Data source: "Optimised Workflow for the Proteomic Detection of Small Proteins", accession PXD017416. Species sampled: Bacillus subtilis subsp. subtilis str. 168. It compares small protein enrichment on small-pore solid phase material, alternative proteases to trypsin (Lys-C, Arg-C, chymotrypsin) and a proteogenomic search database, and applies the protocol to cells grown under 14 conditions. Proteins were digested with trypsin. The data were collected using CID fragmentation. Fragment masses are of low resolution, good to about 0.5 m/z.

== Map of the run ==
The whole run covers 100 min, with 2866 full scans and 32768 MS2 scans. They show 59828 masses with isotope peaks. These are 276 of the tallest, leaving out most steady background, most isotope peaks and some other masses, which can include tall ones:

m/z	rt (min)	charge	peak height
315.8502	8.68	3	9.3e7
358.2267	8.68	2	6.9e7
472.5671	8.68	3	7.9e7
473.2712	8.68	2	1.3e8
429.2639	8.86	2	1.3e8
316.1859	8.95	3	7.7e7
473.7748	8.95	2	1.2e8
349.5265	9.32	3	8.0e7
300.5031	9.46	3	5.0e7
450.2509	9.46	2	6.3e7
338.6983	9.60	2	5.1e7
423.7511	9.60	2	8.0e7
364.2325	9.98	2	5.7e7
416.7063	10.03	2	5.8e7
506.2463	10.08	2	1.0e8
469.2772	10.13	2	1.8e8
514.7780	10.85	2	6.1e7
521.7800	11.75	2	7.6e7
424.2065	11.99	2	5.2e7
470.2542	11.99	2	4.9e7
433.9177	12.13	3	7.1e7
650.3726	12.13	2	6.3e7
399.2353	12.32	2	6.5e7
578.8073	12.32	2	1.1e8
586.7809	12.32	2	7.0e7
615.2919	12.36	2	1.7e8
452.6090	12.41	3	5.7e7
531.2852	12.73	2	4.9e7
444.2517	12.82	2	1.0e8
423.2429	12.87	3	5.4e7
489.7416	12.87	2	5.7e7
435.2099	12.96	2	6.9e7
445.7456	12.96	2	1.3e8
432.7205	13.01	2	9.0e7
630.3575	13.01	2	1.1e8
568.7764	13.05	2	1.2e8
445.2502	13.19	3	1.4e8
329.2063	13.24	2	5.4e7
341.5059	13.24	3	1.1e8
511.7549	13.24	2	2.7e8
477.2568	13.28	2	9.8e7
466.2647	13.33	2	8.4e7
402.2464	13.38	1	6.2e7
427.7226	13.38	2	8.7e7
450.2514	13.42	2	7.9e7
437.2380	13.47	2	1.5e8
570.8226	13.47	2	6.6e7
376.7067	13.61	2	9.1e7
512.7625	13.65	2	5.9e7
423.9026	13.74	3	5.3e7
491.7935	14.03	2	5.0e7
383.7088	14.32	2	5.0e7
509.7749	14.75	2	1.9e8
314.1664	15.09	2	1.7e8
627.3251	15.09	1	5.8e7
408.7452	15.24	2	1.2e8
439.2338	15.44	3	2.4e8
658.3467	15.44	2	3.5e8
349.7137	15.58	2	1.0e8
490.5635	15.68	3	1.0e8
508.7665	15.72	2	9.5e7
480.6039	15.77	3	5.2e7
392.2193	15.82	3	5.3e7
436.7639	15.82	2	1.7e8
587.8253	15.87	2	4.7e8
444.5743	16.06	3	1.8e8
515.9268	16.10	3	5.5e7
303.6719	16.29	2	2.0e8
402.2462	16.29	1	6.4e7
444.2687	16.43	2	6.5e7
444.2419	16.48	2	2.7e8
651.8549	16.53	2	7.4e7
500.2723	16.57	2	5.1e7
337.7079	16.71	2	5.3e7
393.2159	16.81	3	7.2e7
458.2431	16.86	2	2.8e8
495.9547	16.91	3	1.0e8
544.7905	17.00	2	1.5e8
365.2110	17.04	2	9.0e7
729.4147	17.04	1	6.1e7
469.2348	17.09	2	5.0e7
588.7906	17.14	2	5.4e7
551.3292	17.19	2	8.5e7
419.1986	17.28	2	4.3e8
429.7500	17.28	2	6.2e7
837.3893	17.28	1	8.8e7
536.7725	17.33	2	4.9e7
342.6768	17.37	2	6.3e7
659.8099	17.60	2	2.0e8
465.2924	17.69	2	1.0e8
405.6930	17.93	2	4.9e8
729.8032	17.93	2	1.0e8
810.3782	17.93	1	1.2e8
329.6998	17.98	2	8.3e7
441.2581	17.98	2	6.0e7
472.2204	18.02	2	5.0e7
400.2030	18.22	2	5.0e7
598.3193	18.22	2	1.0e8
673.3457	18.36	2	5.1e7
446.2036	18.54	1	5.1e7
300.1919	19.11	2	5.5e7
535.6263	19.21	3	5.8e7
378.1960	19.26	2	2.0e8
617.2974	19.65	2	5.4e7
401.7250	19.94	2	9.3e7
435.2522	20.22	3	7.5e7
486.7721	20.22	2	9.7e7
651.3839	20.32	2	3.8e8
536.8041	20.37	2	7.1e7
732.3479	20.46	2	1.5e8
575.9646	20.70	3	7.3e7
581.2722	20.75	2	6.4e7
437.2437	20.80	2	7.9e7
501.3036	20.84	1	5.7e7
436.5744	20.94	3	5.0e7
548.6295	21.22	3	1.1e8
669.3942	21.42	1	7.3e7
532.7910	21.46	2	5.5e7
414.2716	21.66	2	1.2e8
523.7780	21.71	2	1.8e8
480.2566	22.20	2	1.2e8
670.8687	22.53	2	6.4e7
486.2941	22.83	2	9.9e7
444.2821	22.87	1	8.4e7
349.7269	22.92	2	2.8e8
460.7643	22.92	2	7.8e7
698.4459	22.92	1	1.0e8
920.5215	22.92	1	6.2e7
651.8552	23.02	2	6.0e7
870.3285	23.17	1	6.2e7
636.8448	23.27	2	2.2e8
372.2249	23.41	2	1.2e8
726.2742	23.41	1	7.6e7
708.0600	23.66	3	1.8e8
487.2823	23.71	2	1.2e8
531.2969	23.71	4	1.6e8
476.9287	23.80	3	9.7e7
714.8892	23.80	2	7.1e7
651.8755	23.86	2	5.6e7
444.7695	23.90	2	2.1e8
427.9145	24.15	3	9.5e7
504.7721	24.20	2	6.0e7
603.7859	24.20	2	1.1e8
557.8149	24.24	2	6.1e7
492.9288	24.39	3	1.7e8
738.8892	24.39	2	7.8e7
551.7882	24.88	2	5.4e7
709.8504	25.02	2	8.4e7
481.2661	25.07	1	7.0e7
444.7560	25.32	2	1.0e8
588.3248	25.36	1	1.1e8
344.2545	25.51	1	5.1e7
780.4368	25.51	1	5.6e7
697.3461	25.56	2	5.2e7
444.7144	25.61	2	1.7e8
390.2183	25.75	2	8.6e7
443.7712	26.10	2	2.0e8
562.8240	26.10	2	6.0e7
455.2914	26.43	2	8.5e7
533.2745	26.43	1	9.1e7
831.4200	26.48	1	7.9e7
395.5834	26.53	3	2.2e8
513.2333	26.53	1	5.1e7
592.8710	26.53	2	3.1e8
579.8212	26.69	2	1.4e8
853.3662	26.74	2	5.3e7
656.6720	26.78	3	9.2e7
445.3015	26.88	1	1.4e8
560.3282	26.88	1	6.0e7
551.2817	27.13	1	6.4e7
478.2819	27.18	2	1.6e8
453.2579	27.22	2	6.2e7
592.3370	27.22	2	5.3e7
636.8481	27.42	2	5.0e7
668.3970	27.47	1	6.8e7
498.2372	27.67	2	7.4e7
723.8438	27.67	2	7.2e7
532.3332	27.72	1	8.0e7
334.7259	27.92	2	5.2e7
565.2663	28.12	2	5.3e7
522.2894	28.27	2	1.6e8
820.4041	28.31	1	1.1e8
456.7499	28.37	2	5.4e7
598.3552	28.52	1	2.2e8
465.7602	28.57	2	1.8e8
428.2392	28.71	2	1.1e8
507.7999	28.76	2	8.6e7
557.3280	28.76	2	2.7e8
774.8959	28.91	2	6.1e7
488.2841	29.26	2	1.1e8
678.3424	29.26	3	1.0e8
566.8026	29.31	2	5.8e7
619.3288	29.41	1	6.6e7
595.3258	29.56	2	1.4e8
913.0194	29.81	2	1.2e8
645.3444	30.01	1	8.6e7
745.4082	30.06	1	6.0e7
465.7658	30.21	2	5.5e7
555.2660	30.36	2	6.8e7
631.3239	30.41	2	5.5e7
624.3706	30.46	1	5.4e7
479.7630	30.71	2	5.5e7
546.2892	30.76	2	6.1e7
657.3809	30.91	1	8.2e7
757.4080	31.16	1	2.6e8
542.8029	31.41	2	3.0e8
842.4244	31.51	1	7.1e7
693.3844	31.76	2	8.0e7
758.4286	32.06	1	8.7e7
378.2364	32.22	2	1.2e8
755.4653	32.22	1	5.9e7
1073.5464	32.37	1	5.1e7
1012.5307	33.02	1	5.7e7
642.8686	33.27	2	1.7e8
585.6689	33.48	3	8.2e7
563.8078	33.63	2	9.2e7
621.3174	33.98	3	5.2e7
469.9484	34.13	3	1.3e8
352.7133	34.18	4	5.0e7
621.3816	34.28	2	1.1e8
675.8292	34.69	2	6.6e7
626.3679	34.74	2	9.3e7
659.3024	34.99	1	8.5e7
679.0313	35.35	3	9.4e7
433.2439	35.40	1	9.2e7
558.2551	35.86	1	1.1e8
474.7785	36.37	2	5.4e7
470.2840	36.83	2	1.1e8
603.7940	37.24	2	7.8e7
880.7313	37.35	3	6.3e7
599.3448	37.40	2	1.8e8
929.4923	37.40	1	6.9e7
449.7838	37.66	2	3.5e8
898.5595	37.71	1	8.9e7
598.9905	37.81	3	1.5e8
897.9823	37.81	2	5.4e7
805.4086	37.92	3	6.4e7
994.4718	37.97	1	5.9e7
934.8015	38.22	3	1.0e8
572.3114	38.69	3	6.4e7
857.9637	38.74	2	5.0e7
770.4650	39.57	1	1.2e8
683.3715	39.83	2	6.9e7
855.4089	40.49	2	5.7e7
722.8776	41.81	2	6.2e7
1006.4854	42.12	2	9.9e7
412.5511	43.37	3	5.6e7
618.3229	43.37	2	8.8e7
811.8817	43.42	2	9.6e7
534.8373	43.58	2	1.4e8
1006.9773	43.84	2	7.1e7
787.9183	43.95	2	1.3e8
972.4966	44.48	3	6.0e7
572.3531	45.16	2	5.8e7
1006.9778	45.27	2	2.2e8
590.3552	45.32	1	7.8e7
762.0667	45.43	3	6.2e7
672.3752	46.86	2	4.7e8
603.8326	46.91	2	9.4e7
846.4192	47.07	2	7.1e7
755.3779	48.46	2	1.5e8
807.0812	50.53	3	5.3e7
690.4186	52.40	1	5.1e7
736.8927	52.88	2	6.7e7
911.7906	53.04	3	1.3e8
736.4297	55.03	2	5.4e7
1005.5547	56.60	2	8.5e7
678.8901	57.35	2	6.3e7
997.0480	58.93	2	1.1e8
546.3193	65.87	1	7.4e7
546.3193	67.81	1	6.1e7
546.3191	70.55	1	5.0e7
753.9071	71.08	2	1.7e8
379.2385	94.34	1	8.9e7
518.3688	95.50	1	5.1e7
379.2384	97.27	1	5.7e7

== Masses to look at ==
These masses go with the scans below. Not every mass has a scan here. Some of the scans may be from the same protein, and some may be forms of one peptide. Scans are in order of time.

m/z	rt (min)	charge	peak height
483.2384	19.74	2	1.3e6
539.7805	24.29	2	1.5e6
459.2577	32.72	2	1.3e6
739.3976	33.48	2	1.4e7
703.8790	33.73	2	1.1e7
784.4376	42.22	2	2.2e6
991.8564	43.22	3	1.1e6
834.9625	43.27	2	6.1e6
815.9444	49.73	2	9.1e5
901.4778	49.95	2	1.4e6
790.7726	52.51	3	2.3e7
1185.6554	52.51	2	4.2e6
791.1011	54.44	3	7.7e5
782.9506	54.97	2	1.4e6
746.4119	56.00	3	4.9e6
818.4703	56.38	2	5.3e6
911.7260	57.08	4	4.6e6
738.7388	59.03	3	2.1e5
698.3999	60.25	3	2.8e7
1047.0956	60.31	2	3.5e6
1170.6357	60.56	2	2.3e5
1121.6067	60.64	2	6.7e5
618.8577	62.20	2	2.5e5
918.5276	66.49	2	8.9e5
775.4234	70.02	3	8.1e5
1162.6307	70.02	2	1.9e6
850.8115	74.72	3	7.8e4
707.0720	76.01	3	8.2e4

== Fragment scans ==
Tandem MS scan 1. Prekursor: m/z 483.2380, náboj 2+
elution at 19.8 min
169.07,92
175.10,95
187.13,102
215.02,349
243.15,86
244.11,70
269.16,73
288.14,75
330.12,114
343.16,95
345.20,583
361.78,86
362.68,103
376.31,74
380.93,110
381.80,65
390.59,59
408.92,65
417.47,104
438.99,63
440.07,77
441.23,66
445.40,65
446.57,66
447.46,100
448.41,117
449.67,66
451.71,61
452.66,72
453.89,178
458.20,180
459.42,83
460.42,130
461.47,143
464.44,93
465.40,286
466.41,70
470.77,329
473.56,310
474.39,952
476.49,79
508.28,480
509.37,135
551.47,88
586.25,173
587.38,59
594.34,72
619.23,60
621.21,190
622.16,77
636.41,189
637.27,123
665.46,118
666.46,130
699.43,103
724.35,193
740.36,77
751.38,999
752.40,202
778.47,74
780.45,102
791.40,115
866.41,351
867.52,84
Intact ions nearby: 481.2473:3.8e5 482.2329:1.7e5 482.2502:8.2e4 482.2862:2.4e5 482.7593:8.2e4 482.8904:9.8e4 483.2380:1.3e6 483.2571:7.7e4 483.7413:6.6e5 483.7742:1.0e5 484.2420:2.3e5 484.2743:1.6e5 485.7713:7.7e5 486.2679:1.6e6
Explained peaks: y6 at 751.38, precursor-H2O++ at 474.39, y3 at 345.20, y4 at 508.28, y7 at 866.41, b2 at 215.02, y6 isotope at 752.40, b5 at 621.21, y5 at 636.41, b4 at 458.20, y4 isotope at 509.37, b7 at 791.40, b3 at 330.12, a2 at 187.13, y1 at 175.10, y7 isotope at 867.52, b5 isotope at 622.16, y2 at 288.14, y6++ at 376.31, y5-NH3 at 619.23
Putative peptide: VDDQYGIR (0.99)
Source protein: Sporulation initiation phosphotransferase F (spo0F, P06628)

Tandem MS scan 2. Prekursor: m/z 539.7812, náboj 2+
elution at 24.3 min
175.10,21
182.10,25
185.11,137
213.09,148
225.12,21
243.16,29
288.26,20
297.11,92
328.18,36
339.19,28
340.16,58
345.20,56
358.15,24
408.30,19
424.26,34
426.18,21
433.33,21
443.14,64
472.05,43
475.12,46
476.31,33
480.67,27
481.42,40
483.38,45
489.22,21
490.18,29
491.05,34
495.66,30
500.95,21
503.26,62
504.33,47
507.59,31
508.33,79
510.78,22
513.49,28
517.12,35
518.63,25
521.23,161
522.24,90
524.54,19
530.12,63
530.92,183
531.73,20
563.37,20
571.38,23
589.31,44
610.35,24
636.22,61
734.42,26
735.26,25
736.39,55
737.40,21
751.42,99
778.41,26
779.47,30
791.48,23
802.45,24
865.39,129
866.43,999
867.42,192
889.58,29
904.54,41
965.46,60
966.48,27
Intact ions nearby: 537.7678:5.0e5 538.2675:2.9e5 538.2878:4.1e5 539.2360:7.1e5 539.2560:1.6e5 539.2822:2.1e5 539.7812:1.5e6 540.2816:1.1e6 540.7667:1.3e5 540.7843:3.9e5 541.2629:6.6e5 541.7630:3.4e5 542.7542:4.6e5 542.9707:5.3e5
Against scan 1, this peptide measures about 113.09 Da heavier. The peaks in common include that scan's y1, y2, y3, y4, y6 and y7. Moved by the same mass: scan 1's b3 to 443.14 (b4 here), b4 to 571.38 (b5 here), b7 to 904.54 (b8 here).
Explained peaks: y7 at 866.43, y7 isotope at 867.42, precursor-H2O++ at 530.92, b2 at 213.09, a2 at 185.11, y6 at 751.42, y4 at 508.33, b4 at 443.14, y8 at 965.46, y3 at 345.20, b8 at 904.54, y8 isotope at 966.48, b5 at 571.38, b7 at 791.48, y1 at 175.10, y2 at 288.26
Putative peptide: IVDDQYGIR (0.99)
Source protein: Sporulation initiation phosphotransferase F (spo0F, P06628)

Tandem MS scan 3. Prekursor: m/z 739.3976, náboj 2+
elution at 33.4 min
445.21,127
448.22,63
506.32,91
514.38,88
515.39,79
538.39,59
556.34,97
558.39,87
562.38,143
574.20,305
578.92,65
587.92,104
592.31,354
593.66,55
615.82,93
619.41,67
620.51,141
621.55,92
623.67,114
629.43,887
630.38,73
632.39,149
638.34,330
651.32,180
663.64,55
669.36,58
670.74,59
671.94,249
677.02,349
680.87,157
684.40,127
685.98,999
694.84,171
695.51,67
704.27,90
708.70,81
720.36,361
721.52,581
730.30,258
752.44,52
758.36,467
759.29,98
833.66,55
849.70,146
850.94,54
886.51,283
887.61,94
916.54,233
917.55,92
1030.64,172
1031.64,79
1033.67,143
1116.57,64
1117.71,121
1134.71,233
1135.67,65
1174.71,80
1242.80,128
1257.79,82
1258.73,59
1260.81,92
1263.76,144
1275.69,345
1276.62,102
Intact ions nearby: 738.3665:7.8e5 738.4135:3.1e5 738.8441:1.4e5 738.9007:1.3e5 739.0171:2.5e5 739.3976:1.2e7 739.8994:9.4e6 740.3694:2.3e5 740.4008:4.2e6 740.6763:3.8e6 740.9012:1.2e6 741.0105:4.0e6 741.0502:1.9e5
Explained peaks: y8 at 758.36, b6 at 720.36, b5 at 592.31, b12 at 1275.69, b12++ at 638.34, b5-H2O at 574.20, y9 at 886.51, precursor-H2O++ at 730.30, b8 at 916.54, y11 at 1134.71, b9 at 1030.64, y12++ at 632.39, y12 at 1263.76, y10 at 1033.67, y6 at 562.38, b4 at 445.21, b10 at 1117.71, b12 isotope at 1276.62, y8 isotope at 759.29, y9 isotope at 887.61, b8 isotope at 917.55, b12-H2O at 1257.79, b11 at 1174.71, b9 isotope at 1031.64, y11 isotope at 1135.67, y11-H2O at 1116.57, y5 at 448.22
Putative peptide: TLETFKPVNSGTLA (0.99)
Source protein: NADH dehydrogenase-like protein YjlD (yjlD, P80861)

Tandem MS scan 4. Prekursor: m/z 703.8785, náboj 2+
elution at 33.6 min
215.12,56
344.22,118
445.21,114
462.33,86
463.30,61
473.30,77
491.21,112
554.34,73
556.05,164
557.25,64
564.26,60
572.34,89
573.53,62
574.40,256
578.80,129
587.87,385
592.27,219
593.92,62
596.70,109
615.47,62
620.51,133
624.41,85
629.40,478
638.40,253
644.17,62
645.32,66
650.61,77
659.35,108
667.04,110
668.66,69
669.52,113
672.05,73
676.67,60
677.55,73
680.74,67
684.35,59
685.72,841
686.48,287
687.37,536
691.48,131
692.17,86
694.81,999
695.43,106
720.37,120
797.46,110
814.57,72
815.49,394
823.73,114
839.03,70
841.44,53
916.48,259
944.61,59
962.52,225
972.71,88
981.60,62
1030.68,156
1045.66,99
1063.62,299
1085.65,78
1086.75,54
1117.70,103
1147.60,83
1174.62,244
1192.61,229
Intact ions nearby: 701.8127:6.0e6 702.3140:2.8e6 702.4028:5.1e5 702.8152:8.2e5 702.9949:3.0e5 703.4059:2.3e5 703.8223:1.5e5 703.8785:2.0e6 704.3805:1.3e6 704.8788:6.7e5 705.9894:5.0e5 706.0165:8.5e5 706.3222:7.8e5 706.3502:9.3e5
Compared with scan 3, the neutral mass is about 71.04 Da lighter. The peaks in common include scan 3's b4, b5, b6, b8, b9, b10, b11 and b12++. Shifted by that mass: that scan's y6 to 491.21 (y5 here), y8 to 687.37 (y7 here), y9 to 815.49 (y8 here), y10 to 962.52 (y9 here), y11 to 1063.62 (y10 here).
Explained peaks: precursor-H2O++ at 694.81, y7 at 687.37, b12-H2O++ at 629.40, y8 at 815.49, b11++ or y11-H2O++ at 587.87, y10 at 1063.62, b8 at 916.48, b5-H2O at 574.40, b12++ at 638.40, b11 at 1174.62, y11 at 1192.61, y9 at 962.52, b5 at 592.27, b9 at 1030.68, b6 at 720.37, b3 at 344.22, b4 at 445.21, y5 at 491.21, y8-H2O at 797.46, b10 at 1117.70, y10-H2O at 1045.66, y6-H2O at 572.34, a5 at 564.26, y9-H2O at 944.61
Putative peptide: TLETFKPVNSGTL (0.99)
Source protein: NADH dehydrogenase-like protein YjlD (yjlD, P80861)

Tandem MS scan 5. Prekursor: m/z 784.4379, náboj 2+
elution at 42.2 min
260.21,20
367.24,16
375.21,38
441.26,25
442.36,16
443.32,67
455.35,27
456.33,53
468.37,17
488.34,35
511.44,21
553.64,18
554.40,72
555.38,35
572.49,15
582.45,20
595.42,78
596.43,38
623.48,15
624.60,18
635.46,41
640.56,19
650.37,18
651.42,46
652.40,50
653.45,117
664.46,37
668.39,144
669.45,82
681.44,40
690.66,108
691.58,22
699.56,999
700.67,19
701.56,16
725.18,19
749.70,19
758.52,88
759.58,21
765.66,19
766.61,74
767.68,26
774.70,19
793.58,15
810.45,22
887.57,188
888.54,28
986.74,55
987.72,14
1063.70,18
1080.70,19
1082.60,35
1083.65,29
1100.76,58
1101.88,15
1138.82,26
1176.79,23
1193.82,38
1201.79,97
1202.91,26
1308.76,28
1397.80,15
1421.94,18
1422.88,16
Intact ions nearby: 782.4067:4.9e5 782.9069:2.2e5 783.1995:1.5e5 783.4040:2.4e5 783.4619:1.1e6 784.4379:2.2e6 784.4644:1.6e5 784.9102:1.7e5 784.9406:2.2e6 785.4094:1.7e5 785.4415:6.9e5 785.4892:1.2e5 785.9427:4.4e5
Explained peaks: y13++ at 699.56, y8 at 887.57, a7 at 653.45, y13-H2O++ at 690.66, y11 at 1201.79, y7 at 758.52, a6 at 554.40, y10 at 1100.76, y9 at 986.74, b7 at 681.44, y3 at 375.21, b12 at 1193.82, b7-NH3 at 664.46, y4 at 488.34, y10-H2O at 1082.60, b13 at 1308.76, y8 isotope at 888.54, y11 isotope at 1202.91, b12-NH3 at 1176.79, b8 at 810.45, y7 isotope at 759.58, y10 isotope at 1101.88, y9 isotope at 987.72
Putative peptide: GLPVTNVEGNVIDLK (0.99)
Source protein: NADH dehydrogenase-like protein YjlD (yjlD, P80861)

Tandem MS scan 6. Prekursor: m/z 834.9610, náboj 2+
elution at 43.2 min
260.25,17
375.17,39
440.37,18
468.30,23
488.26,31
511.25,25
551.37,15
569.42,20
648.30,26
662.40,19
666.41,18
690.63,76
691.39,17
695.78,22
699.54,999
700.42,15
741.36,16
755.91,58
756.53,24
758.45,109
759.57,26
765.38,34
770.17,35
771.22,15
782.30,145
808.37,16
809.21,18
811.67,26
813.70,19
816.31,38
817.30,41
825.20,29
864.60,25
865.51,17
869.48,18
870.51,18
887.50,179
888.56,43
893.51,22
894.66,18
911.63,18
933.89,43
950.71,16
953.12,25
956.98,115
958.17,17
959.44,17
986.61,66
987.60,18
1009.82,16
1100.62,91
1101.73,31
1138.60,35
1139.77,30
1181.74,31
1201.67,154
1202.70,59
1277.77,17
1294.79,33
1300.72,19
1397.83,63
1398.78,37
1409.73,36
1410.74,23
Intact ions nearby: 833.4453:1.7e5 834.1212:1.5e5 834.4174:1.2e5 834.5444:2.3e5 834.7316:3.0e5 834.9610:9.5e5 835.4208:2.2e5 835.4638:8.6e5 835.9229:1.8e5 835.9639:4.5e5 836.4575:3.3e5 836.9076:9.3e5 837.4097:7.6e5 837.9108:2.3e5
Relative to scan 5, this peptide measures about 101.05 Da heavier. Shared peaks include that scan's y3, y4, y7, y8, y9, y10, y11 and y13++. Shifted by that mass: that scan's b7 to 782.30 (b8 here), b12 to 1294.79 (b13 here), b13 to 1409.73 (b14 here).
Explained peaks: y13++ at 699.54, y8 at 887.50, y11 at 1201.67, b8 at 782.30, y7 at 758.45, y10 at 1100.62, y9 at 986.61, y13 at 1397.83, y11 isotope at 1202.70, y14++ at 755.91, y8 isotope at 888.56, y3 at 375.17, y13 isotope at 1398.78, b14 at 1409.73, b8-NH3 at 765.38, b13 at 1294.79, y4 at 488.26, y10 isotope at 1101.73, b12 at 1181.74, y7 isotope at 759.57, b14 isotope at 1410.74, b5 at 468.30, b9-H2O at 893.51, y9 isotope at 987.60, b7-NH3 at 666.41, y2 at 260.25, b6-H2O at 551.37
Putative peptide: TGLPVTNVEGNVIDLK (0.99)
Source protein: NADH dehydrogenase-like protein YjlD (yjlD, P80861)

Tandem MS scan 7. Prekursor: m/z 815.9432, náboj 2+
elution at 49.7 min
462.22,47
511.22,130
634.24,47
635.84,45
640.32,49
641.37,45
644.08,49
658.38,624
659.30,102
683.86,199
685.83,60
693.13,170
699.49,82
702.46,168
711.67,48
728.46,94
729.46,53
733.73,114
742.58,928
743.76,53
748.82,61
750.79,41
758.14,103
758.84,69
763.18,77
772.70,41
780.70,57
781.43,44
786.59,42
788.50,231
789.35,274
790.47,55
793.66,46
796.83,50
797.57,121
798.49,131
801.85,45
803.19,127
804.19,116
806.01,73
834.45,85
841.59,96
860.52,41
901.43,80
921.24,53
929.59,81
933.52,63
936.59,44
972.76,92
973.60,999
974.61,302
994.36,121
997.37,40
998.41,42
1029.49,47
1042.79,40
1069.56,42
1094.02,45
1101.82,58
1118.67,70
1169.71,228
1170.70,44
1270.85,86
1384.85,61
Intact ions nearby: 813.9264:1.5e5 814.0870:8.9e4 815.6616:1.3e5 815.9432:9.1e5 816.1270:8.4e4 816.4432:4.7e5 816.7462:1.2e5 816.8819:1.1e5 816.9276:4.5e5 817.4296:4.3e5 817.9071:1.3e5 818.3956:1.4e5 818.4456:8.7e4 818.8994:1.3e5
Explained peaks: b9 at 973.60, b14++ at 742.58, y6 at 658.38, b9 isotope at 974.61, b11 at 1169.71, b13++ at 693.13, b6 at 702.46, y6 isotope at 659.30, b12 at 1270.85, y9 at 929.59, b13 at 1384.85, y6-H2O at 640.32, y4 at 462.22, b11 isotope at 1170.70, b8 at 860.52
Putative peptide: RGVEFLTGLPVTNVE (0.99)
Source protein: NADH dehydrogenase-like protein YjlD (yjlD, P80861)

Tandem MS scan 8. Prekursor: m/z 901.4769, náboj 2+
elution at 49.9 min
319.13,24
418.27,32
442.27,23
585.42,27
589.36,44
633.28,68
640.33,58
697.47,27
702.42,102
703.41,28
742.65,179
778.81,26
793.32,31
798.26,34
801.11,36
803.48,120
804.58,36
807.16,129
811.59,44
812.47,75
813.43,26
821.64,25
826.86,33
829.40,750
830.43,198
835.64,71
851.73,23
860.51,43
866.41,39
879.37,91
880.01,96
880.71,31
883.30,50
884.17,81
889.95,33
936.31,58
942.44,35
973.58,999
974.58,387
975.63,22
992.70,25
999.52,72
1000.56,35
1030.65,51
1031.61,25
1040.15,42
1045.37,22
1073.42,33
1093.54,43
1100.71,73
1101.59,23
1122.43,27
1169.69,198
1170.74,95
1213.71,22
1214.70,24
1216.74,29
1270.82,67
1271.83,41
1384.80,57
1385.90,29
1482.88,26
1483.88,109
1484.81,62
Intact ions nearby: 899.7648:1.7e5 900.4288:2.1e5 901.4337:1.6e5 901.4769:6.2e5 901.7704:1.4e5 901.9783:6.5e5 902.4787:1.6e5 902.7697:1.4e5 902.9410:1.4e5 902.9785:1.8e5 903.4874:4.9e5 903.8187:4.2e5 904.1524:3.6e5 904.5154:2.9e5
Against scan 7, this peptide measures about 171.07 Da heavier. Shared peaks include scan 7's b6, b8, b9, b11, b12, b13 and b14++. Moved by the same mass: scan 7's y4 to 633.28 (y6 here), y6 to 829.40 (y8 here), y9 to 1100.71 (y11 here).
Explained peaks: b9 at 973.58, y8 at 829.40, b9 isotope at 974.58, y8 isotope at 830.43, b11 at 1169.69, b14++ at 742.65, b15++ at 807.16, b7 at 803.48, b14 at 1483.88, b6 at 702.42, b11 isotope at 1170.74, y8-NH3 at 812.47, y11 at 1100.71, y10 at 999.52, y6 at 633.28, b12 at 1270.82, b14 isotope at 1484.81, b13 at 1384.80, b5 at 589.36, b8 at 860.51, b12 isotope at 1271.83, b7 isotope at 804.58, y9 at 942.44, y10 isotope at 1000.56, y4 at 418.27, b13 isotope at 1385.90, b6 isotope at 703.41, y8-NH3 isotope at 813.43, y3 at 319.13, b4 at 442.27, y11 isotope at 1101.59, y12 at 1213.71
Putative peptide: RGVEFLTGLPVTNVEGN (0.99)
Source protein: NADH dehydrogenase-like protein YjlD (yjlD, P80861)

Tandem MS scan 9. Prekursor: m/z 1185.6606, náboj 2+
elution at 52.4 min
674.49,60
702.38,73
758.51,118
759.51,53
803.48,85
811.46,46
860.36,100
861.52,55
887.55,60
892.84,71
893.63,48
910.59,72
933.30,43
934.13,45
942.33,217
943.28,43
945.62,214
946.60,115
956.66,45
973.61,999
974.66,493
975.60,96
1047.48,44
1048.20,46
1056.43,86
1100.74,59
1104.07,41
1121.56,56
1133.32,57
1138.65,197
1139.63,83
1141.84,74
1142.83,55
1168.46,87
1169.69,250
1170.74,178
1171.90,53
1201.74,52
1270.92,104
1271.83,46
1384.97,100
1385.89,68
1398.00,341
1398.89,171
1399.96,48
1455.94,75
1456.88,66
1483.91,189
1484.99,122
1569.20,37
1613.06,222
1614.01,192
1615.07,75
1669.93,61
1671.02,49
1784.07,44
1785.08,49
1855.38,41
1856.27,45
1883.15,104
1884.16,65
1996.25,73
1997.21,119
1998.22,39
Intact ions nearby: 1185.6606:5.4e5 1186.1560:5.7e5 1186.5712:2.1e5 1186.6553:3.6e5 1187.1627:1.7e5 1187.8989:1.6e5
Against scan 8, this peptide measures about 568.37 Da heavier. The peaks in common include that scan's b6, b7, b8, b9, b11, b12, b13 and b14. Moved by the same mass: scan 8's y3 to 887.55 (y8 here), y6 to 1201.74 (y11 here), y8 to 1398.00 (y13 here).
Explained peaks: b9 at 973.61, b9 isotope at 974.66, y13 at 1398.00, b11 at 1169.69, b15 at 1613.06, b18++ at 942.33, a9 at 945.62, b15 isotope at 1614.01, b14 at 1483.91, b11 isotope at 1170.74, y13 isotope at 1398.89, b14 isotope at 1484.99, y7 at 758.51, b12 at 1270.92, b18 at 1883.15, b8 at 860.36, b13 at 1384.97, b20++ at 1056.43, b7 at 803.48, a14 at 1455.94, a11 at 1141.84, b6 at 702.38, b19 at 1996.25, b13 isotope at 1385.89, b18 isotope at 1884.16, b16 at 1669.93, y8 at 887.55, a6 at 674.49, y10 at 1100.74, b8 isotope at 861.52, y7 isotope at 759.51, y11 at 1201.74, b16 isotope at 1671.02, b17 isotope at 1785.08, b12 isotope at 1271.83, b9-NH3 at 956.66, b17 at 1784.07
Putative peptide: RGVEFLTGLPVTNVEGNVIDLK (0.99)
Source protein: NADH dehydrogenase-like protein YjlD (yjlD, P80861)

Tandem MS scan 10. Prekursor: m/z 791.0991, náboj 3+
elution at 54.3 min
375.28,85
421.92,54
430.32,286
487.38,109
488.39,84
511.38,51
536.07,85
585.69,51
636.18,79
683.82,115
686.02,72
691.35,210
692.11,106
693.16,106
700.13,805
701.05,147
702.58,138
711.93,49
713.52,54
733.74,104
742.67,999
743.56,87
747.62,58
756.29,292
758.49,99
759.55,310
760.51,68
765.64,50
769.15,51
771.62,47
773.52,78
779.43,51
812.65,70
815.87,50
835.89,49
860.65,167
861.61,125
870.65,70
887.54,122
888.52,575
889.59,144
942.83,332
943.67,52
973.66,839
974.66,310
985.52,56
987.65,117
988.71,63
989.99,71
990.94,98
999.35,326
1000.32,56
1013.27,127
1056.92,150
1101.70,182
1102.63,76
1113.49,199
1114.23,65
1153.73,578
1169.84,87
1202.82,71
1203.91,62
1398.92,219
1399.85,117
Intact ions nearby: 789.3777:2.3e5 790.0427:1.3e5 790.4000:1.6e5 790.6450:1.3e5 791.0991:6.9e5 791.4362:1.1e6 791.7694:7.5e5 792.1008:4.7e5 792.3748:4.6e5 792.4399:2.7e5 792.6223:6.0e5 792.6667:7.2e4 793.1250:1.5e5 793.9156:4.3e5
Compared with scan 9, the neutral mass is about 0.97 Da heavier. The peaks in common include that scan's b8, b9, b11 and b20++.
Explained peaks: b14++ at 742.67, b9 at 973.66, y13++ at 700.13, y8 at 888.52, b18++ at 942.83, b19++ at 999.35, y7 at 759.55, b9 isotope at 974.66, y13 at 1398.92, b21++ at 1113.49, y10 at 1101.70, b8 at 860.65, b20++ at 1056.92, y8 isotope at 889.59, y6 or b6 at 702.58, y13 isotope at 1399.85, y9 at 987.65, b9++ at 487.38, b13++ at 693.16, b14-H2O++ at 733.74, b11 at 1169.84, b10++ at 536.07, y3 at 375.28, b12++ at 636.18, y10 isotope at 1102.63, y11 at 1202.82, y8-H2O at 870.65, y7 isotope at 760.51, y9 isotope at 988.71, y11 isotope at 1203.91, y14-H2O++ at 747.62, b11++ at 585.69
Putative peptide: RGVEFLTGLPVTNVEGN[Deamidated]VIDLK (0.80) / RGVEFLTGLPVTN[Deamidated]VEGNVIDLK (0.05)
The peaks do not settle the modification site.
Source protein: NADH dehydrogenase-like protein YjlD (yjlD, P80861)

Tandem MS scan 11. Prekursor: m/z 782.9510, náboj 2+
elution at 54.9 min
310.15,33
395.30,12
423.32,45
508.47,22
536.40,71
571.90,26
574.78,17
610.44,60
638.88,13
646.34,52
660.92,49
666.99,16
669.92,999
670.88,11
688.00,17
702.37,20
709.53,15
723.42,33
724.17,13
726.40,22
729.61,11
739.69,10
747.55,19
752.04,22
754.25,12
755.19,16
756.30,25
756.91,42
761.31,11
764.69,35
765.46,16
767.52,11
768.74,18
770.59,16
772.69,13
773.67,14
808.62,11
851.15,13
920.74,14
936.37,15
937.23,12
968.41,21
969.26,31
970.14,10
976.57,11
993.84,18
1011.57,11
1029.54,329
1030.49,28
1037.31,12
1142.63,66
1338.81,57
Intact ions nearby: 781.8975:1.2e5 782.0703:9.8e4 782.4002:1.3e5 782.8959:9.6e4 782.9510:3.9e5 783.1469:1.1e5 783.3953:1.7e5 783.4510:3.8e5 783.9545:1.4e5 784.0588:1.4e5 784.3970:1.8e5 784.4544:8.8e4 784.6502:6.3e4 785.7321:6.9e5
Explained peaks: y12++ at 669.92, y9 at 1029.54, b5 at 536.40, y10 at 1142.63, y12 at 1338.81, y12-H2O++ at 660.92, b4 at 423.32, b13++ at 723.42, y9 isotope at 1030.49, y10++ at 571.90, a5 at 508.47, y13++ at 726.40
Putative peptide: ILPVLPDDLIERAT (0.99)
Source protein: NADH dehydrogenase-like protein YjlD (yjlD, P80861)

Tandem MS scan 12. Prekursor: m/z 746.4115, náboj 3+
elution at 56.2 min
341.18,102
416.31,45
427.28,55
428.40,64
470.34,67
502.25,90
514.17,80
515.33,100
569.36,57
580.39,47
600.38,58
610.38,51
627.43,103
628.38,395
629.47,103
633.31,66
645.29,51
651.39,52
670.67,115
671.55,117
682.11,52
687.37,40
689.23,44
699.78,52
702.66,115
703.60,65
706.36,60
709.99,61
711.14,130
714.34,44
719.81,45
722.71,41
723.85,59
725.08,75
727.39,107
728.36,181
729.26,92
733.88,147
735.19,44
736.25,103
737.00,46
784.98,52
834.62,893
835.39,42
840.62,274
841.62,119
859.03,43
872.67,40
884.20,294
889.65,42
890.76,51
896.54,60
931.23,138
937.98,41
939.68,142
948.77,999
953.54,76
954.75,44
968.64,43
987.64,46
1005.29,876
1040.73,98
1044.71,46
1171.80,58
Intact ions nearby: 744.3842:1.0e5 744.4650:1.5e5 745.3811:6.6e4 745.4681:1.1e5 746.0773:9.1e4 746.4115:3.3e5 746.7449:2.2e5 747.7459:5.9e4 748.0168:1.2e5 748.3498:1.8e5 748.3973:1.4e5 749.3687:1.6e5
Explained peaks: no assignments
Putative peptide: not identified

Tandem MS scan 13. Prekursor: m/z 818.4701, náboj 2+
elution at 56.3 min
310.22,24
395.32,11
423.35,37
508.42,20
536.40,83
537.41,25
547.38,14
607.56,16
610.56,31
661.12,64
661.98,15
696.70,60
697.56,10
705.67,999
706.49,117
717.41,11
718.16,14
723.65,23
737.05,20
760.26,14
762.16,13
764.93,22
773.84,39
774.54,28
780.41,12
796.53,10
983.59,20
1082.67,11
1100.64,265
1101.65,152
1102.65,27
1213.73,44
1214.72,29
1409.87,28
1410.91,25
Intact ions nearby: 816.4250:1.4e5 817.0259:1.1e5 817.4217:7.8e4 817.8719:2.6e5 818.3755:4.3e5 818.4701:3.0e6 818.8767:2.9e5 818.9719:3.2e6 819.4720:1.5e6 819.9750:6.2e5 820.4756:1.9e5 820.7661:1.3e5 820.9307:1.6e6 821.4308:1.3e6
Compared with scan 11, the neutral mass is about 71.04 Da heavier. The peaks in common include that scan's b4, b5 and b13++. Moved by the same mass, divided by the ion's charge: that scan's y9 to 1100.64 (y10 here), y10 to 1213.73 (y11 here), y12 to 1409.87 (y13 here), y12++ to 705.67 (y13++ here).
Explained peaks: y13++ at 705.67, y10 at 1100.64, y10 isotope at 1101.65, b5 at 536.40, y11 at 1213.73, b4 at 423.35, y11 isotope at 1214.72, y13 at 1409.87, b5 isotope at 537.41, y13 isotope at 1410.91, b13++ at 723.65, a5 at 508.42, y5 at 547.38, y10-H2O at 1082.67
Putative peptide: ILPVLPDDLIERATA (0.99)
Source protein: NADH dehydrogenase-like protein YjlD (yjlD, P80861)

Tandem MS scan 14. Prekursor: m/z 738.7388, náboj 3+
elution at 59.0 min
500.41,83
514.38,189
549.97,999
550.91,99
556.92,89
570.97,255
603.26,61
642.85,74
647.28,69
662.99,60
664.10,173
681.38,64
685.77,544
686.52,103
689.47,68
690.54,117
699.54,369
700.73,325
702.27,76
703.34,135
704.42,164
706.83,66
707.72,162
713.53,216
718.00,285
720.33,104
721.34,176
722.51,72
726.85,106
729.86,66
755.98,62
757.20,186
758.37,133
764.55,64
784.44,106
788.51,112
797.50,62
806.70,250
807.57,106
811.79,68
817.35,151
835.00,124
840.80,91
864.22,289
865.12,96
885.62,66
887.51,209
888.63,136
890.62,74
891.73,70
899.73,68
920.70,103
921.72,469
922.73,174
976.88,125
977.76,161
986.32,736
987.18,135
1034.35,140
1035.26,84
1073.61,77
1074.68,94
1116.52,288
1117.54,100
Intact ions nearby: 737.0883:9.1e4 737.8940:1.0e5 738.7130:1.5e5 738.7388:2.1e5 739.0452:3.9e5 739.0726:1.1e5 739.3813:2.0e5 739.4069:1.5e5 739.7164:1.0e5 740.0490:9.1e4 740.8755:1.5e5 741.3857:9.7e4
Relative to scan 9, this peptide measures about 156.11 Da lighter. Recurring here: scan 9's y8. Shifted by that mass, divided by the ion's charge: that scan's b7 to 647.28 (b6 here), b8 to 704.42 (b7 here), b9 to 817.35 (b8 here), b18++ to 864.22 (b17++ here).
Explained peaks: y9 at 986.32, y13++ at 699.54, b17++ at 864.22, y8 at 887.51, b7 at 704.42, b8 at 817.35, y8 isotope at 888.63, y9 isotope at 987.18, y16++ at 835.00, y15++ at 784.44, b18++ at 920.70, b6 at 647.28, y14++ at 755.98
Putative peptide: GVEFLTGLPVTNVEGNVIDLK (0.90)
Source protein: NADH dehydrogenase-like protein YjlD (yjlD, P80861)

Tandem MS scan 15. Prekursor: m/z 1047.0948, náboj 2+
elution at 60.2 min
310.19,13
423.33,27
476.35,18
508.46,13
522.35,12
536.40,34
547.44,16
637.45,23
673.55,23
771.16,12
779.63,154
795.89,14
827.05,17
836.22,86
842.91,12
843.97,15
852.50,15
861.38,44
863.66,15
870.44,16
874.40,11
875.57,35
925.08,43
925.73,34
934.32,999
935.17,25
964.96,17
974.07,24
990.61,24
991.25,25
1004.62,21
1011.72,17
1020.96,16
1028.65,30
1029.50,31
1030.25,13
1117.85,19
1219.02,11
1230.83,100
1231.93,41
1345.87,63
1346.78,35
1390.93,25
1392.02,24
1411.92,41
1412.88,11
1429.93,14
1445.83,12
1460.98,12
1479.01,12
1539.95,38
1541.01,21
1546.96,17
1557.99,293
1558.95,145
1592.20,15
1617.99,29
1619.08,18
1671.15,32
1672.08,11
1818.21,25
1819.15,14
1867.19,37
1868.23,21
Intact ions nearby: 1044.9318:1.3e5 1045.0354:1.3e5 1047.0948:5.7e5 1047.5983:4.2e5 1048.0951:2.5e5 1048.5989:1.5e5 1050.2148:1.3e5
Against scan 13, this peptide measures about 457.25 Da heavier. The peaks in common include scan 13's b4 and b5. Shifted by that mass, divided by the ion's charge: scan 13's y5 to 1004.62 (y9 here), y10 to 1557.99 (y14 here), y11 to 1671.15 (y15 here), y13 to 1867.19 (y17 here), y13++ to 934.32 (y17++ here).
Explained peaks: y17++ at 934.32, y14 at 1557.99, y14++ at 779.63, y14 isotope at 1558.95, y11 at 1230.83, y15++ at 836.22, y12 at 1345.87, y11 isotope at 1231.93, y14-H2O at 1539.95, y17 at 1867.19, y12 isotope at 1346.78, y8 at 875.57, b5 at 536.40, y15 at 1671.15, b15 at 1617.99, b4 at 423.33, b17 at 1818.21, y18++ at 990.61, y12++ at 673.55, y17 isotope at 1868.23, y9 at 1004.62, b15 isotope at 1619.08, y4 at 476.35, b14 at 1546.96, y5 at 547.44, b17 isotope at 1819.15, y15 isotope at 1672.08
Putative peptide: ILPVLPDDLIERATASLEK (0.99)
Source protein: NADH dehydrogenase-like protein YjlD (yjlD, P80861)

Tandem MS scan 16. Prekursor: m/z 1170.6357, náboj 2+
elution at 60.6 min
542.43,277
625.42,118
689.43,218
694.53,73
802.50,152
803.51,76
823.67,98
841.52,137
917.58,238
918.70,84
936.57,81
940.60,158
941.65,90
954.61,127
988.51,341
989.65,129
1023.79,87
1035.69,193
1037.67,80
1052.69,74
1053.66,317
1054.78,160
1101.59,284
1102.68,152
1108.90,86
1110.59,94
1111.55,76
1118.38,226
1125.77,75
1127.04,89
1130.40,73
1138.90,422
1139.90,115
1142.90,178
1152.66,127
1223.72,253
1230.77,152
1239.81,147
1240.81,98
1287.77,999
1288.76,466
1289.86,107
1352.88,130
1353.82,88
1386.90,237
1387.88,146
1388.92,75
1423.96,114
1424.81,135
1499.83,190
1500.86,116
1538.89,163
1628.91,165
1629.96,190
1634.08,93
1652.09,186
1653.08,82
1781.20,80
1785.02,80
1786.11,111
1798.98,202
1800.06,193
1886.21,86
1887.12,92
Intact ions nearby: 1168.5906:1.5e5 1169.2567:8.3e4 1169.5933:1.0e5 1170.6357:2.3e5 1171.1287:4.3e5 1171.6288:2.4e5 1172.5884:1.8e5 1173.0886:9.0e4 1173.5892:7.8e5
Explained peaks: y12 at 1287.77, y12 isotope at 1288.76, y9 at 988.51, b12 at 1053.66, y10 at 1101.59, y5 at 542.43, y8 at 917.58, y13 at 1386.90, y6 at 689.43, b19 at 1798.98, b19 isotope at 1800.06, b12-H2O at 1035.69, y15 isotope at 1629.96, y14 at 1499.83, b18 at 1652.09, y15 at 1628.91, b17 at 1538.89, b12 isotope at 1054.78, y7 at 802.50, y11 at 1230.77, y10 isotope at 1102.68, b14 at 1239.81, y13 isotope at 1387.88, b10 at 841.52, b15 at 1352.88, y9 isotope at 989.65, b11 at 954.61, y14 isotope at 1500.86, b16 at 1423.96, b14 isotope at 1240.81, b13 at 1110.59, b15 isotope at 1353.82, y8 isotope at 918.70, b18 isotope at 1653.08, b11-H2O at 936.57, y17 at 1785.02, b13 isotope at 1111.55, y7 isotope at 803.51, b9-H2O at 694.53
Putative peptide: IGGGGLTGVELVGELADIM[Oxidation]PNLAK (0.90)
Source protein: NADH dehydrogenase-like protein YjlD (yjlD, P80861)

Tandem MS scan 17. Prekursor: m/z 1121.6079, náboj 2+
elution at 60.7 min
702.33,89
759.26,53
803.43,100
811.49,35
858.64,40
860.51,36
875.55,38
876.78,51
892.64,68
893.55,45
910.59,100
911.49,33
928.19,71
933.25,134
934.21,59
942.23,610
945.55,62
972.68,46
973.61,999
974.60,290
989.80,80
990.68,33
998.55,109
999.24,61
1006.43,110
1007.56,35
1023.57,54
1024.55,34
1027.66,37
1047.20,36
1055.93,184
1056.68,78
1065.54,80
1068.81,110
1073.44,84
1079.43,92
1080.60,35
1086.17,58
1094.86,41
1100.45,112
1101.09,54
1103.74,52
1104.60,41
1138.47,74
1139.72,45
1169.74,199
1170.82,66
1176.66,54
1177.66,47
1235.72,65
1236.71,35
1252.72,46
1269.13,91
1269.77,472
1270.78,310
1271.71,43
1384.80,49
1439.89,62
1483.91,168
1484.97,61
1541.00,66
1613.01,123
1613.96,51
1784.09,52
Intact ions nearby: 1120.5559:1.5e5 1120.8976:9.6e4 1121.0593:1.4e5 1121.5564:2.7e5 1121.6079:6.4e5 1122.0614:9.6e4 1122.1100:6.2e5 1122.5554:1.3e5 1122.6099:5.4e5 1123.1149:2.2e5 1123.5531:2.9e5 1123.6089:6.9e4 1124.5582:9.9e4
Relative to scan 9, this peptide measures about 128.11 Da lighter. The peaks in common include scan 9's b7, b8, b9, b11, b13, b14, b15 and b18++. Moved by the same mass: that scan's y10 to 972.68 (y9 here), y11 to 1073.44 (y10 here), y13 to 1269.77 (y12 here).
Explained peaks: b9 at 973.61, b18++ at 942.23, y12 at 1269.77, b9 isotope at 974.60, b11 at 1169.74, b14 at 1483.91, b18-H2O++ at 933.25, b15 at 1613.01, b19++ at 998.55, b7 at 803.43, b6 at 702.33, y10 at 1073.44, b19-H2O++ at 989.80, y15 at 1541.00, b11 isotope at 1170.82, y14 at 1439.89, a9 at 945.55, b14 isotope at 1484.97, b15 isotope at 1613.96, b13 at 1384.80, y9 at 972.68, y8 at 858.64, b8 at 860.51
Putative peptide: RGVEFLTGLPVTNVEGNVIDL (0.99)
Source protein: NADH dehydrogenase-like protein YjlD (yjlD, P80861)

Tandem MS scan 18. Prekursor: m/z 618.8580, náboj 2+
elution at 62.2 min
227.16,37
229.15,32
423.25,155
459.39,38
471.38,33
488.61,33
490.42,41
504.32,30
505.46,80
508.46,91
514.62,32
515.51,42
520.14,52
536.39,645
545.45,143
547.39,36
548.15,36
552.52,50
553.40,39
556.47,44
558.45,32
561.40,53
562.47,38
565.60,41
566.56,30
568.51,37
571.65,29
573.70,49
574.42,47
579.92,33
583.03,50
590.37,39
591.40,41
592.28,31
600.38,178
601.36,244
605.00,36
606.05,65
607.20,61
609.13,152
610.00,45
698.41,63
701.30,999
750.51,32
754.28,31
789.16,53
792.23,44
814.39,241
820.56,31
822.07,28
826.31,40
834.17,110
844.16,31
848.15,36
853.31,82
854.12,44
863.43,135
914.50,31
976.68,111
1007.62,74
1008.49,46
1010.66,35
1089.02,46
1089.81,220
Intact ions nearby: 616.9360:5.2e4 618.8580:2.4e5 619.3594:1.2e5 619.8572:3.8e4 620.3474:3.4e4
Against scan 11, this peptide measures about 328.19 Da lighter. The peaks in common include that scan's b4 and b5. Shifted by that mass: scan 11's y9 to 701.30 (y6 here), y10 to 814.39 (y7 here).
Explained peaks: y6 at 701.30, b5 at 536.39, y7 at 814.39, b10 at 1089.81, b4 at 423.25, b8 at 863.43, b9 at 976.68, b2 at 227.16
Putative peptide: ILPVLPDDLIE (0.99)
Source protein: NADH dehydrogenase-like protein YjlD (yjlD, P80861)

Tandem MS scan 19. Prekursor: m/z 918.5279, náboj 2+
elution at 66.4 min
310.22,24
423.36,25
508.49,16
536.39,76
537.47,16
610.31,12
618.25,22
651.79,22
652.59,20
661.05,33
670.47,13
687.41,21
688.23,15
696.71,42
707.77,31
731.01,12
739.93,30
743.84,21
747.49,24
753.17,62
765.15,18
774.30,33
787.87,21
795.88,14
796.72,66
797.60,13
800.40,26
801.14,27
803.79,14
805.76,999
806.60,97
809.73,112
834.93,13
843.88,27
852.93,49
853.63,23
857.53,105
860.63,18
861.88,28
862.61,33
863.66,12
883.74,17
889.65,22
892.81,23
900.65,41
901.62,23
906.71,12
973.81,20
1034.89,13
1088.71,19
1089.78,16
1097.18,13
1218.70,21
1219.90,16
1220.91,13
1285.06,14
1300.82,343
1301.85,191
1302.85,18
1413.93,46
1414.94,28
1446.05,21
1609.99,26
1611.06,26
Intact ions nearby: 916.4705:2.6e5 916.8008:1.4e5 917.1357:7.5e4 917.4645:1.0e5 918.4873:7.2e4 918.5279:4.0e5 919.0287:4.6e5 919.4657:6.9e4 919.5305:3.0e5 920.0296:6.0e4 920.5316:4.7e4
Compared with scan 13, the neutral mass is about 200.12 Da heavier. Shared peaks include scan 13's b4 and b5. Moved by the same mass, divided by the ion's charge: scan 13's y5 to 747.49 (y7 here), y10 to 1300.82 (y12 here), y11 to 1413.93 (y13 here), y13 to 1609.99 (y15 here), y13++ to 805.76 (y15++ here).
Explained peaks: y15++ at 805.76, y12 at 1300.82, y12 isotope at 1301.85, b15++ at 809.73, b5 at 536.39, y13 at 1413.93, y13++ at 707.77, y13 isotope at 1414.94, y15 at 1609.99, y15 isotope at 1611.06, b4 at 423.36, y7 at 747.49, b13 at 1446.05, b11 at 1218.70, y9 at 973.81, b5 isotope at 537.47
Putative peptide: ILPVLPDDLIERATASL (0.99)
Source protein: NADH dehydrogenase-like protein YjlD (yjlD, P80861)

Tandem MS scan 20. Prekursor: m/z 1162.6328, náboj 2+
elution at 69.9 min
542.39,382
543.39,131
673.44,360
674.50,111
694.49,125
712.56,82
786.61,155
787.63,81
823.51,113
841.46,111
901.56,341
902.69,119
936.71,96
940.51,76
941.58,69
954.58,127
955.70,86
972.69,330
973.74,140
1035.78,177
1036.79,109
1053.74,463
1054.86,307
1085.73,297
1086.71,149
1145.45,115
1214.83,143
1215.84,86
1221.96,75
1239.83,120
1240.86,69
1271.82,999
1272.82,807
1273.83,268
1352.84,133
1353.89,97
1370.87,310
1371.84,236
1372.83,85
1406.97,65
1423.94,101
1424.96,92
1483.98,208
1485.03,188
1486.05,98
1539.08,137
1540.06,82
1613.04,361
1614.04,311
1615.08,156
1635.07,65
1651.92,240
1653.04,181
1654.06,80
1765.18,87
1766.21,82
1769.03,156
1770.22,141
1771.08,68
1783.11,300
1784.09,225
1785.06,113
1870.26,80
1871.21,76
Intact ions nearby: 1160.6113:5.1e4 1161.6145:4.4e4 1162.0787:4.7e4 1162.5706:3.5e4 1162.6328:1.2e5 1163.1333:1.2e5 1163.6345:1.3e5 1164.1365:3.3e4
Compared with scan 16, the neutral mass is about 16.01 Da lighter. The peaks in common include scan 16's b11, b12, b14, b15, b16, b17, b18 and y5. Moved by the same mass: scan 16's b19 to 1783.11, y6 to 673.44, y7 to 786.61, y8 to 901.56, y9 to 972.69.
Explained peaks: y12 at 1271.82, y12 isotope at 1272.82, b12 at 1053.74, y5 at 542.39, y15 at 1613.04, y6 at 673.44, y8 at 901.56, y9 at 972.69, y15 isotope at 1614.04, y13 at 1370.87, b12 isotope at 1054.86, b19 at 1783.11, y10 at 1085.73, b18 at 1651.92, y13 isotope at 1371.84, b19 isotope at 1784.09, y14 at 1483.98, y14 isotope at 1485.03, b18 isotope at 1653.04, b12-H2O at 1035.78, y17 at 1769.03, y7 at 786.61, y10 isotope at 1086.71, y11 at 1214.83, y17 isotope at 1770.22, y9 isotope at 973.74, b17 at 1539.08, b15 at 1352.84, y5 isotope at 543.39, b11 at 954.58, b9-H2O at 694.49, b14 at 1239.83, y8 isotope at 902.69, b10-H2O at 823.51, y6 isotope at 674.50, b10 at 841.46, b12-H2O isotope at 1036.79, b16 at 1423.94, b15 isotope at 1353.89, b11-H2O at 936.71, b16 isotope at 1424.96, b11 isotope at 955.70, y11 isotope at 1215.84, b9 at 712.56, b17 isotope at 1540.06, y7 isotope at 787.63, y18 at 1870.26, y18 isotope at 1871.21, b14-H2O at 1221.96, b14 isotope at 1240.86, b18-NH3 at 1635.07, b16-NH3 at 1406.97
Putative peptide: IGGGGLTGVELVGELADIMPNLAK (0.99)
Source protein: NADH dehydrogenase-like protein YjlD (yjlD, P80861)

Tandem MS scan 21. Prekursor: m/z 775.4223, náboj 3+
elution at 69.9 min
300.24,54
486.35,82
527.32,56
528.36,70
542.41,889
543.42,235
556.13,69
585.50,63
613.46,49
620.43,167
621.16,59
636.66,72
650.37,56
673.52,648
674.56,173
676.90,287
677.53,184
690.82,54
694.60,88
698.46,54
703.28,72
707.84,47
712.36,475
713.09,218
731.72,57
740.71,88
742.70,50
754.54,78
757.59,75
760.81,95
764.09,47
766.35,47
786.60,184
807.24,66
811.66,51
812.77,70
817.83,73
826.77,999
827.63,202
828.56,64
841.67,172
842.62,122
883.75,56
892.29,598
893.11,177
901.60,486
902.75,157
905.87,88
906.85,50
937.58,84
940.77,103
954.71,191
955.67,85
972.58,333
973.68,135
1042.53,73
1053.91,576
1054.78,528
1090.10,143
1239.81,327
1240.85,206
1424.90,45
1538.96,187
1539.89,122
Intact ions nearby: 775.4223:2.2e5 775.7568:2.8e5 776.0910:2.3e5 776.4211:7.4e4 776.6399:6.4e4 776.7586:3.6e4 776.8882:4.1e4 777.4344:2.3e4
Same neutral mass as scan 20, at another charge and at about the same time. Shared peaks include scan 20's b11, b14, b17, y5, y6, y7, y8 and y9.
Explained peaks: b18++ at 826.77, y5 at 542.41, y6 at 673.52, b19++ at 892.29, b22++ or b12 at 1053.91, y8 at 901.60, b16++ or b9 at 712.36, y9 at 972.58, b14 at 1239.81, b15++ or y13-H2O++ at 676.90, y5 isotope at 543.42, b14 isotope at 1240.85, b11 at 954.71, b17 at 1538.96, y7 at 786.60, y6 isotope at 674.56, b10 at 841.67, b14++ at 620.43, y8 isotope at 902.75, y9 isotope at 973.68, b17 isotope at 1539.89, b20++ at 940.77, b9-H2O at 694.60, b18-H2O++ at 817.83, y12++ at 636.66, b13++ at 556.13, y15++ at 807.24, a8 at 585.50, y14++ at 742.70, b8 at 613.46
Putative peptide: IGGGGLTGVELVGELADIMPNLAK (0.99)
Source protein: NADH dehydrogenase-like protein YjlD (yjlD, P80861)

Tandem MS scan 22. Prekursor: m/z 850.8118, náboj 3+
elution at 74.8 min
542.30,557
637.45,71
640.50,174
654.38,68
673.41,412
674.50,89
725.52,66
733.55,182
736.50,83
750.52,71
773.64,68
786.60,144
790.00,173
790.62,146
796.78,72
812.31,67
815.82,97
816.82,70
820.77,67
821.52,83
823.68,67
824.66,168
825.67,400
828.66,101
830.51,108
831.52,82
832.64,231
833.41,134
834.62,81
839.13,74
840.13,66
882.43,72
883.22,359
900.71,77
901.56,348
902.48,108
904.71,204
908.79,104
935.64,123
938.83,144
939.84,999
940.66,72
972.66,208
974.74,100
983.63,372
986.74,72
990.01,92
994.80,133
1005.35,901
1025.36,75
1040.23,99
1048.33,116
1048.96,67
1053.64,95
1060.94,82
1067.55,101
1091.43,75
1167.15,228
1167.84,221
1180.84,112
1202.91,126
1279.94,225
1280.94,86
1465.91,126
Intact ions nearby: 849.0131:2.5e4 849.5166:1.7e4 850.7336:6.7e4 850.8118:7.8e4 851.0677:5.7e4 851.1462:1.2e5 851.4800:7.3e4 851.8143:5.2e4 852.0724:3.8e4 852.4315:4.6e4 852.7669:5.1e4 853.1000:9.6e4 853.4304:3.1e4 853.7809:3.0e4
Compared with scan 20, the neutral mass is about 226.16 Da heavier. The peaks in common include that scan's y5, y6, y7, y8 and y9. Moved by the same mass: scan 20's b9 to 938.83 (b11 here), b11 to 1180.84 (b13 here), b12 to 1279.94 (b14 here), b14 to 1465.91 (b16 here).
Explained peaks: b20++ at 939.84, b21++ at 1005.35, y5 at 542.30, y6 at 673.41, b18++ at 825.67, b19++ at 883.22, y8 at 901.56, b24++ at 1167.15, b14 at 1279.94, y9 at 972.66, b16++ or y14-H2O++ at 733.55, b14++ at 640.50, b17++ at 790.00, y7 at 786.60, b11 at 938.83, b16 at 1465.91, b25++ at 1202.91, y18++ at 935.64, b13 at 1180.84, y8 isotope at 902.48, b12 or y10-H2O at 1067.55, b22++ at 1053.64, y6 isotope at 674.50, b14 isotope at 1280.94, b10-H2O at 821.52
Putative peptide: ILIGGGGLTGVELVGELADIMPNLAK (0.99)
Source protein: NADH dehydrogenase-like protein YjlD (yjlD, P80861)

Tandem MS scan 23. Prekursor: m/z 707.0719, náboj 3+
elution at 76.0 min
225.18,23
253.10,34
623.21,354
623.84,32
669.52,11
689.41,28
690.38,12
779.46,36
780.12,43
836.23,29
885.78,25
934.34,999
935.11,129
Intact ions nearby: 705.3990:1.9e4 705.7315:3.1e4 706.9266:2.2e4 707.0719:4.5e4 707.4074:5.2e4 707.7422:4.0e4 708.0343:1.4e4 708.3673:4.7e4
Explained peaks: y17++ at 934.34, b11++ or y17+++ at 623.21, y14++ at 779.46, b2 at 253.10, y15++ at 836.23, y16++ at 885.78
Putative peptide: [Delta:H(2)C(2)]-ILPVLPDDLIERATASLEK (0.35)
Source protein: NADH dehydrogenase-like protein YjlD (yjlD, P80861), if the peptide is right

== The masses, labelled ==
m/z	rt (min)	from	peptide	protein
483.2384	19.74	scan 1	VDDQYGIR	spo0F
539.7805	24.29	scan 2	IVDDQYGIR	spo0F
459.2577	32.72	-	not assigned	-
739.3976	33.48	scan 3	TLETFKPVNSGTLA	yjlD
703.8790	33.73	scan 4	TLETFKPVNSGTL	yjlD
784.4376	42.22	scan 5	GLPVTNVEGNVIDLK	yjlD
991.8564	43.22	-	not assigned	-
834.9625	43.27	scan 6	TGLPVTNVEGNVIDLK	yjlD
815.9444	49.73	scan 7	RGVEFLTGLPVTNVE	yjlD
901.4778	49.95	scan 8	RGVEFLTGLPVTNVEGN	yjlD
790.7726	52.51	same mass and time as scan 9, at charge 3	RGVEFLTGLPVTNVEGNVIDLK	yjlD
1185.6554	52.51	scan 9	RGVEFLTGLPVTNVEGNVIDLK	yjlD
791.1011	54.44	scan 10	RGVEFLTGLPVTNVEGN[Deamidated]VIDLK (site uncertain)	yjlD
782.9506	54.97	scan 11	ILPVLPDDLIERAT	yjlD
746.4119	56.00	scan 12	not assigned	-
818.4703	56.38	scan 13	ILPVLPDDLIERATA	yjlD
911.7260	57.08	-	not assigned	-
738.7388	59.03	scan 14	GVEFLTGLPVTNVEGNVIDLK	yjlD
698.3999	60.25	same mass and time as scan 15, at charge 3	ILPVLPDDLIERATASLEK	yjlD
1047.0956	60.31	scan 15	ILPVLPDDLIERATASLEK	yjlD
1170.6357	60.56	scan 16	IGGGGLTGVELVGELADIM[Oxidation]PNLAK	yjlD
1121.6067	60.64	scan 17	RGVEFLTGLPVTNVEGNVIDL	yjlD
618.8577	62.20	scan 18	ILPVLPDDLIE	yjlD
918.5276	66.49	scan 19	ILPVLPDDLIERATASL	yjlD
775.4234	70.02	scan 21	IGGGGLTGVELVGELADIMPNLAK	yjlD
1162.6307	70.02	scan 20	IGGGGLTGVELVGELADIMPNLAK	yjlD
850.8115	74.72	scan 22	ILIGGGGLTGVELVGELADIMPNLAK	yjlD
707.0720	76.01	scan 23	[Delta:H(2)C(2)]-ILPVLPDDLIERATASLEK (only a guess)	yjlD, if the peptide is right

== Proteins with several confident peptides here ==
- Scans 1 and 2: 2 peptides of Sporulation initiation phosphotransferase F (spo0F, P06628). These scans cover residues 8-16 of its 124 residues.
- Scans 3, 4, 5, 6, 7, 8, 9, 10, 11, 13, 14, 15, 16, 17, 18, 19, 20, 21 and 22: 16 peptides of NADH dehydrogenase-like protein YjlD (yjlD, P80861). These scans cover residues 157-182, 202-242 and 333-346 of its 392 residues. Scan 23 may belong here too.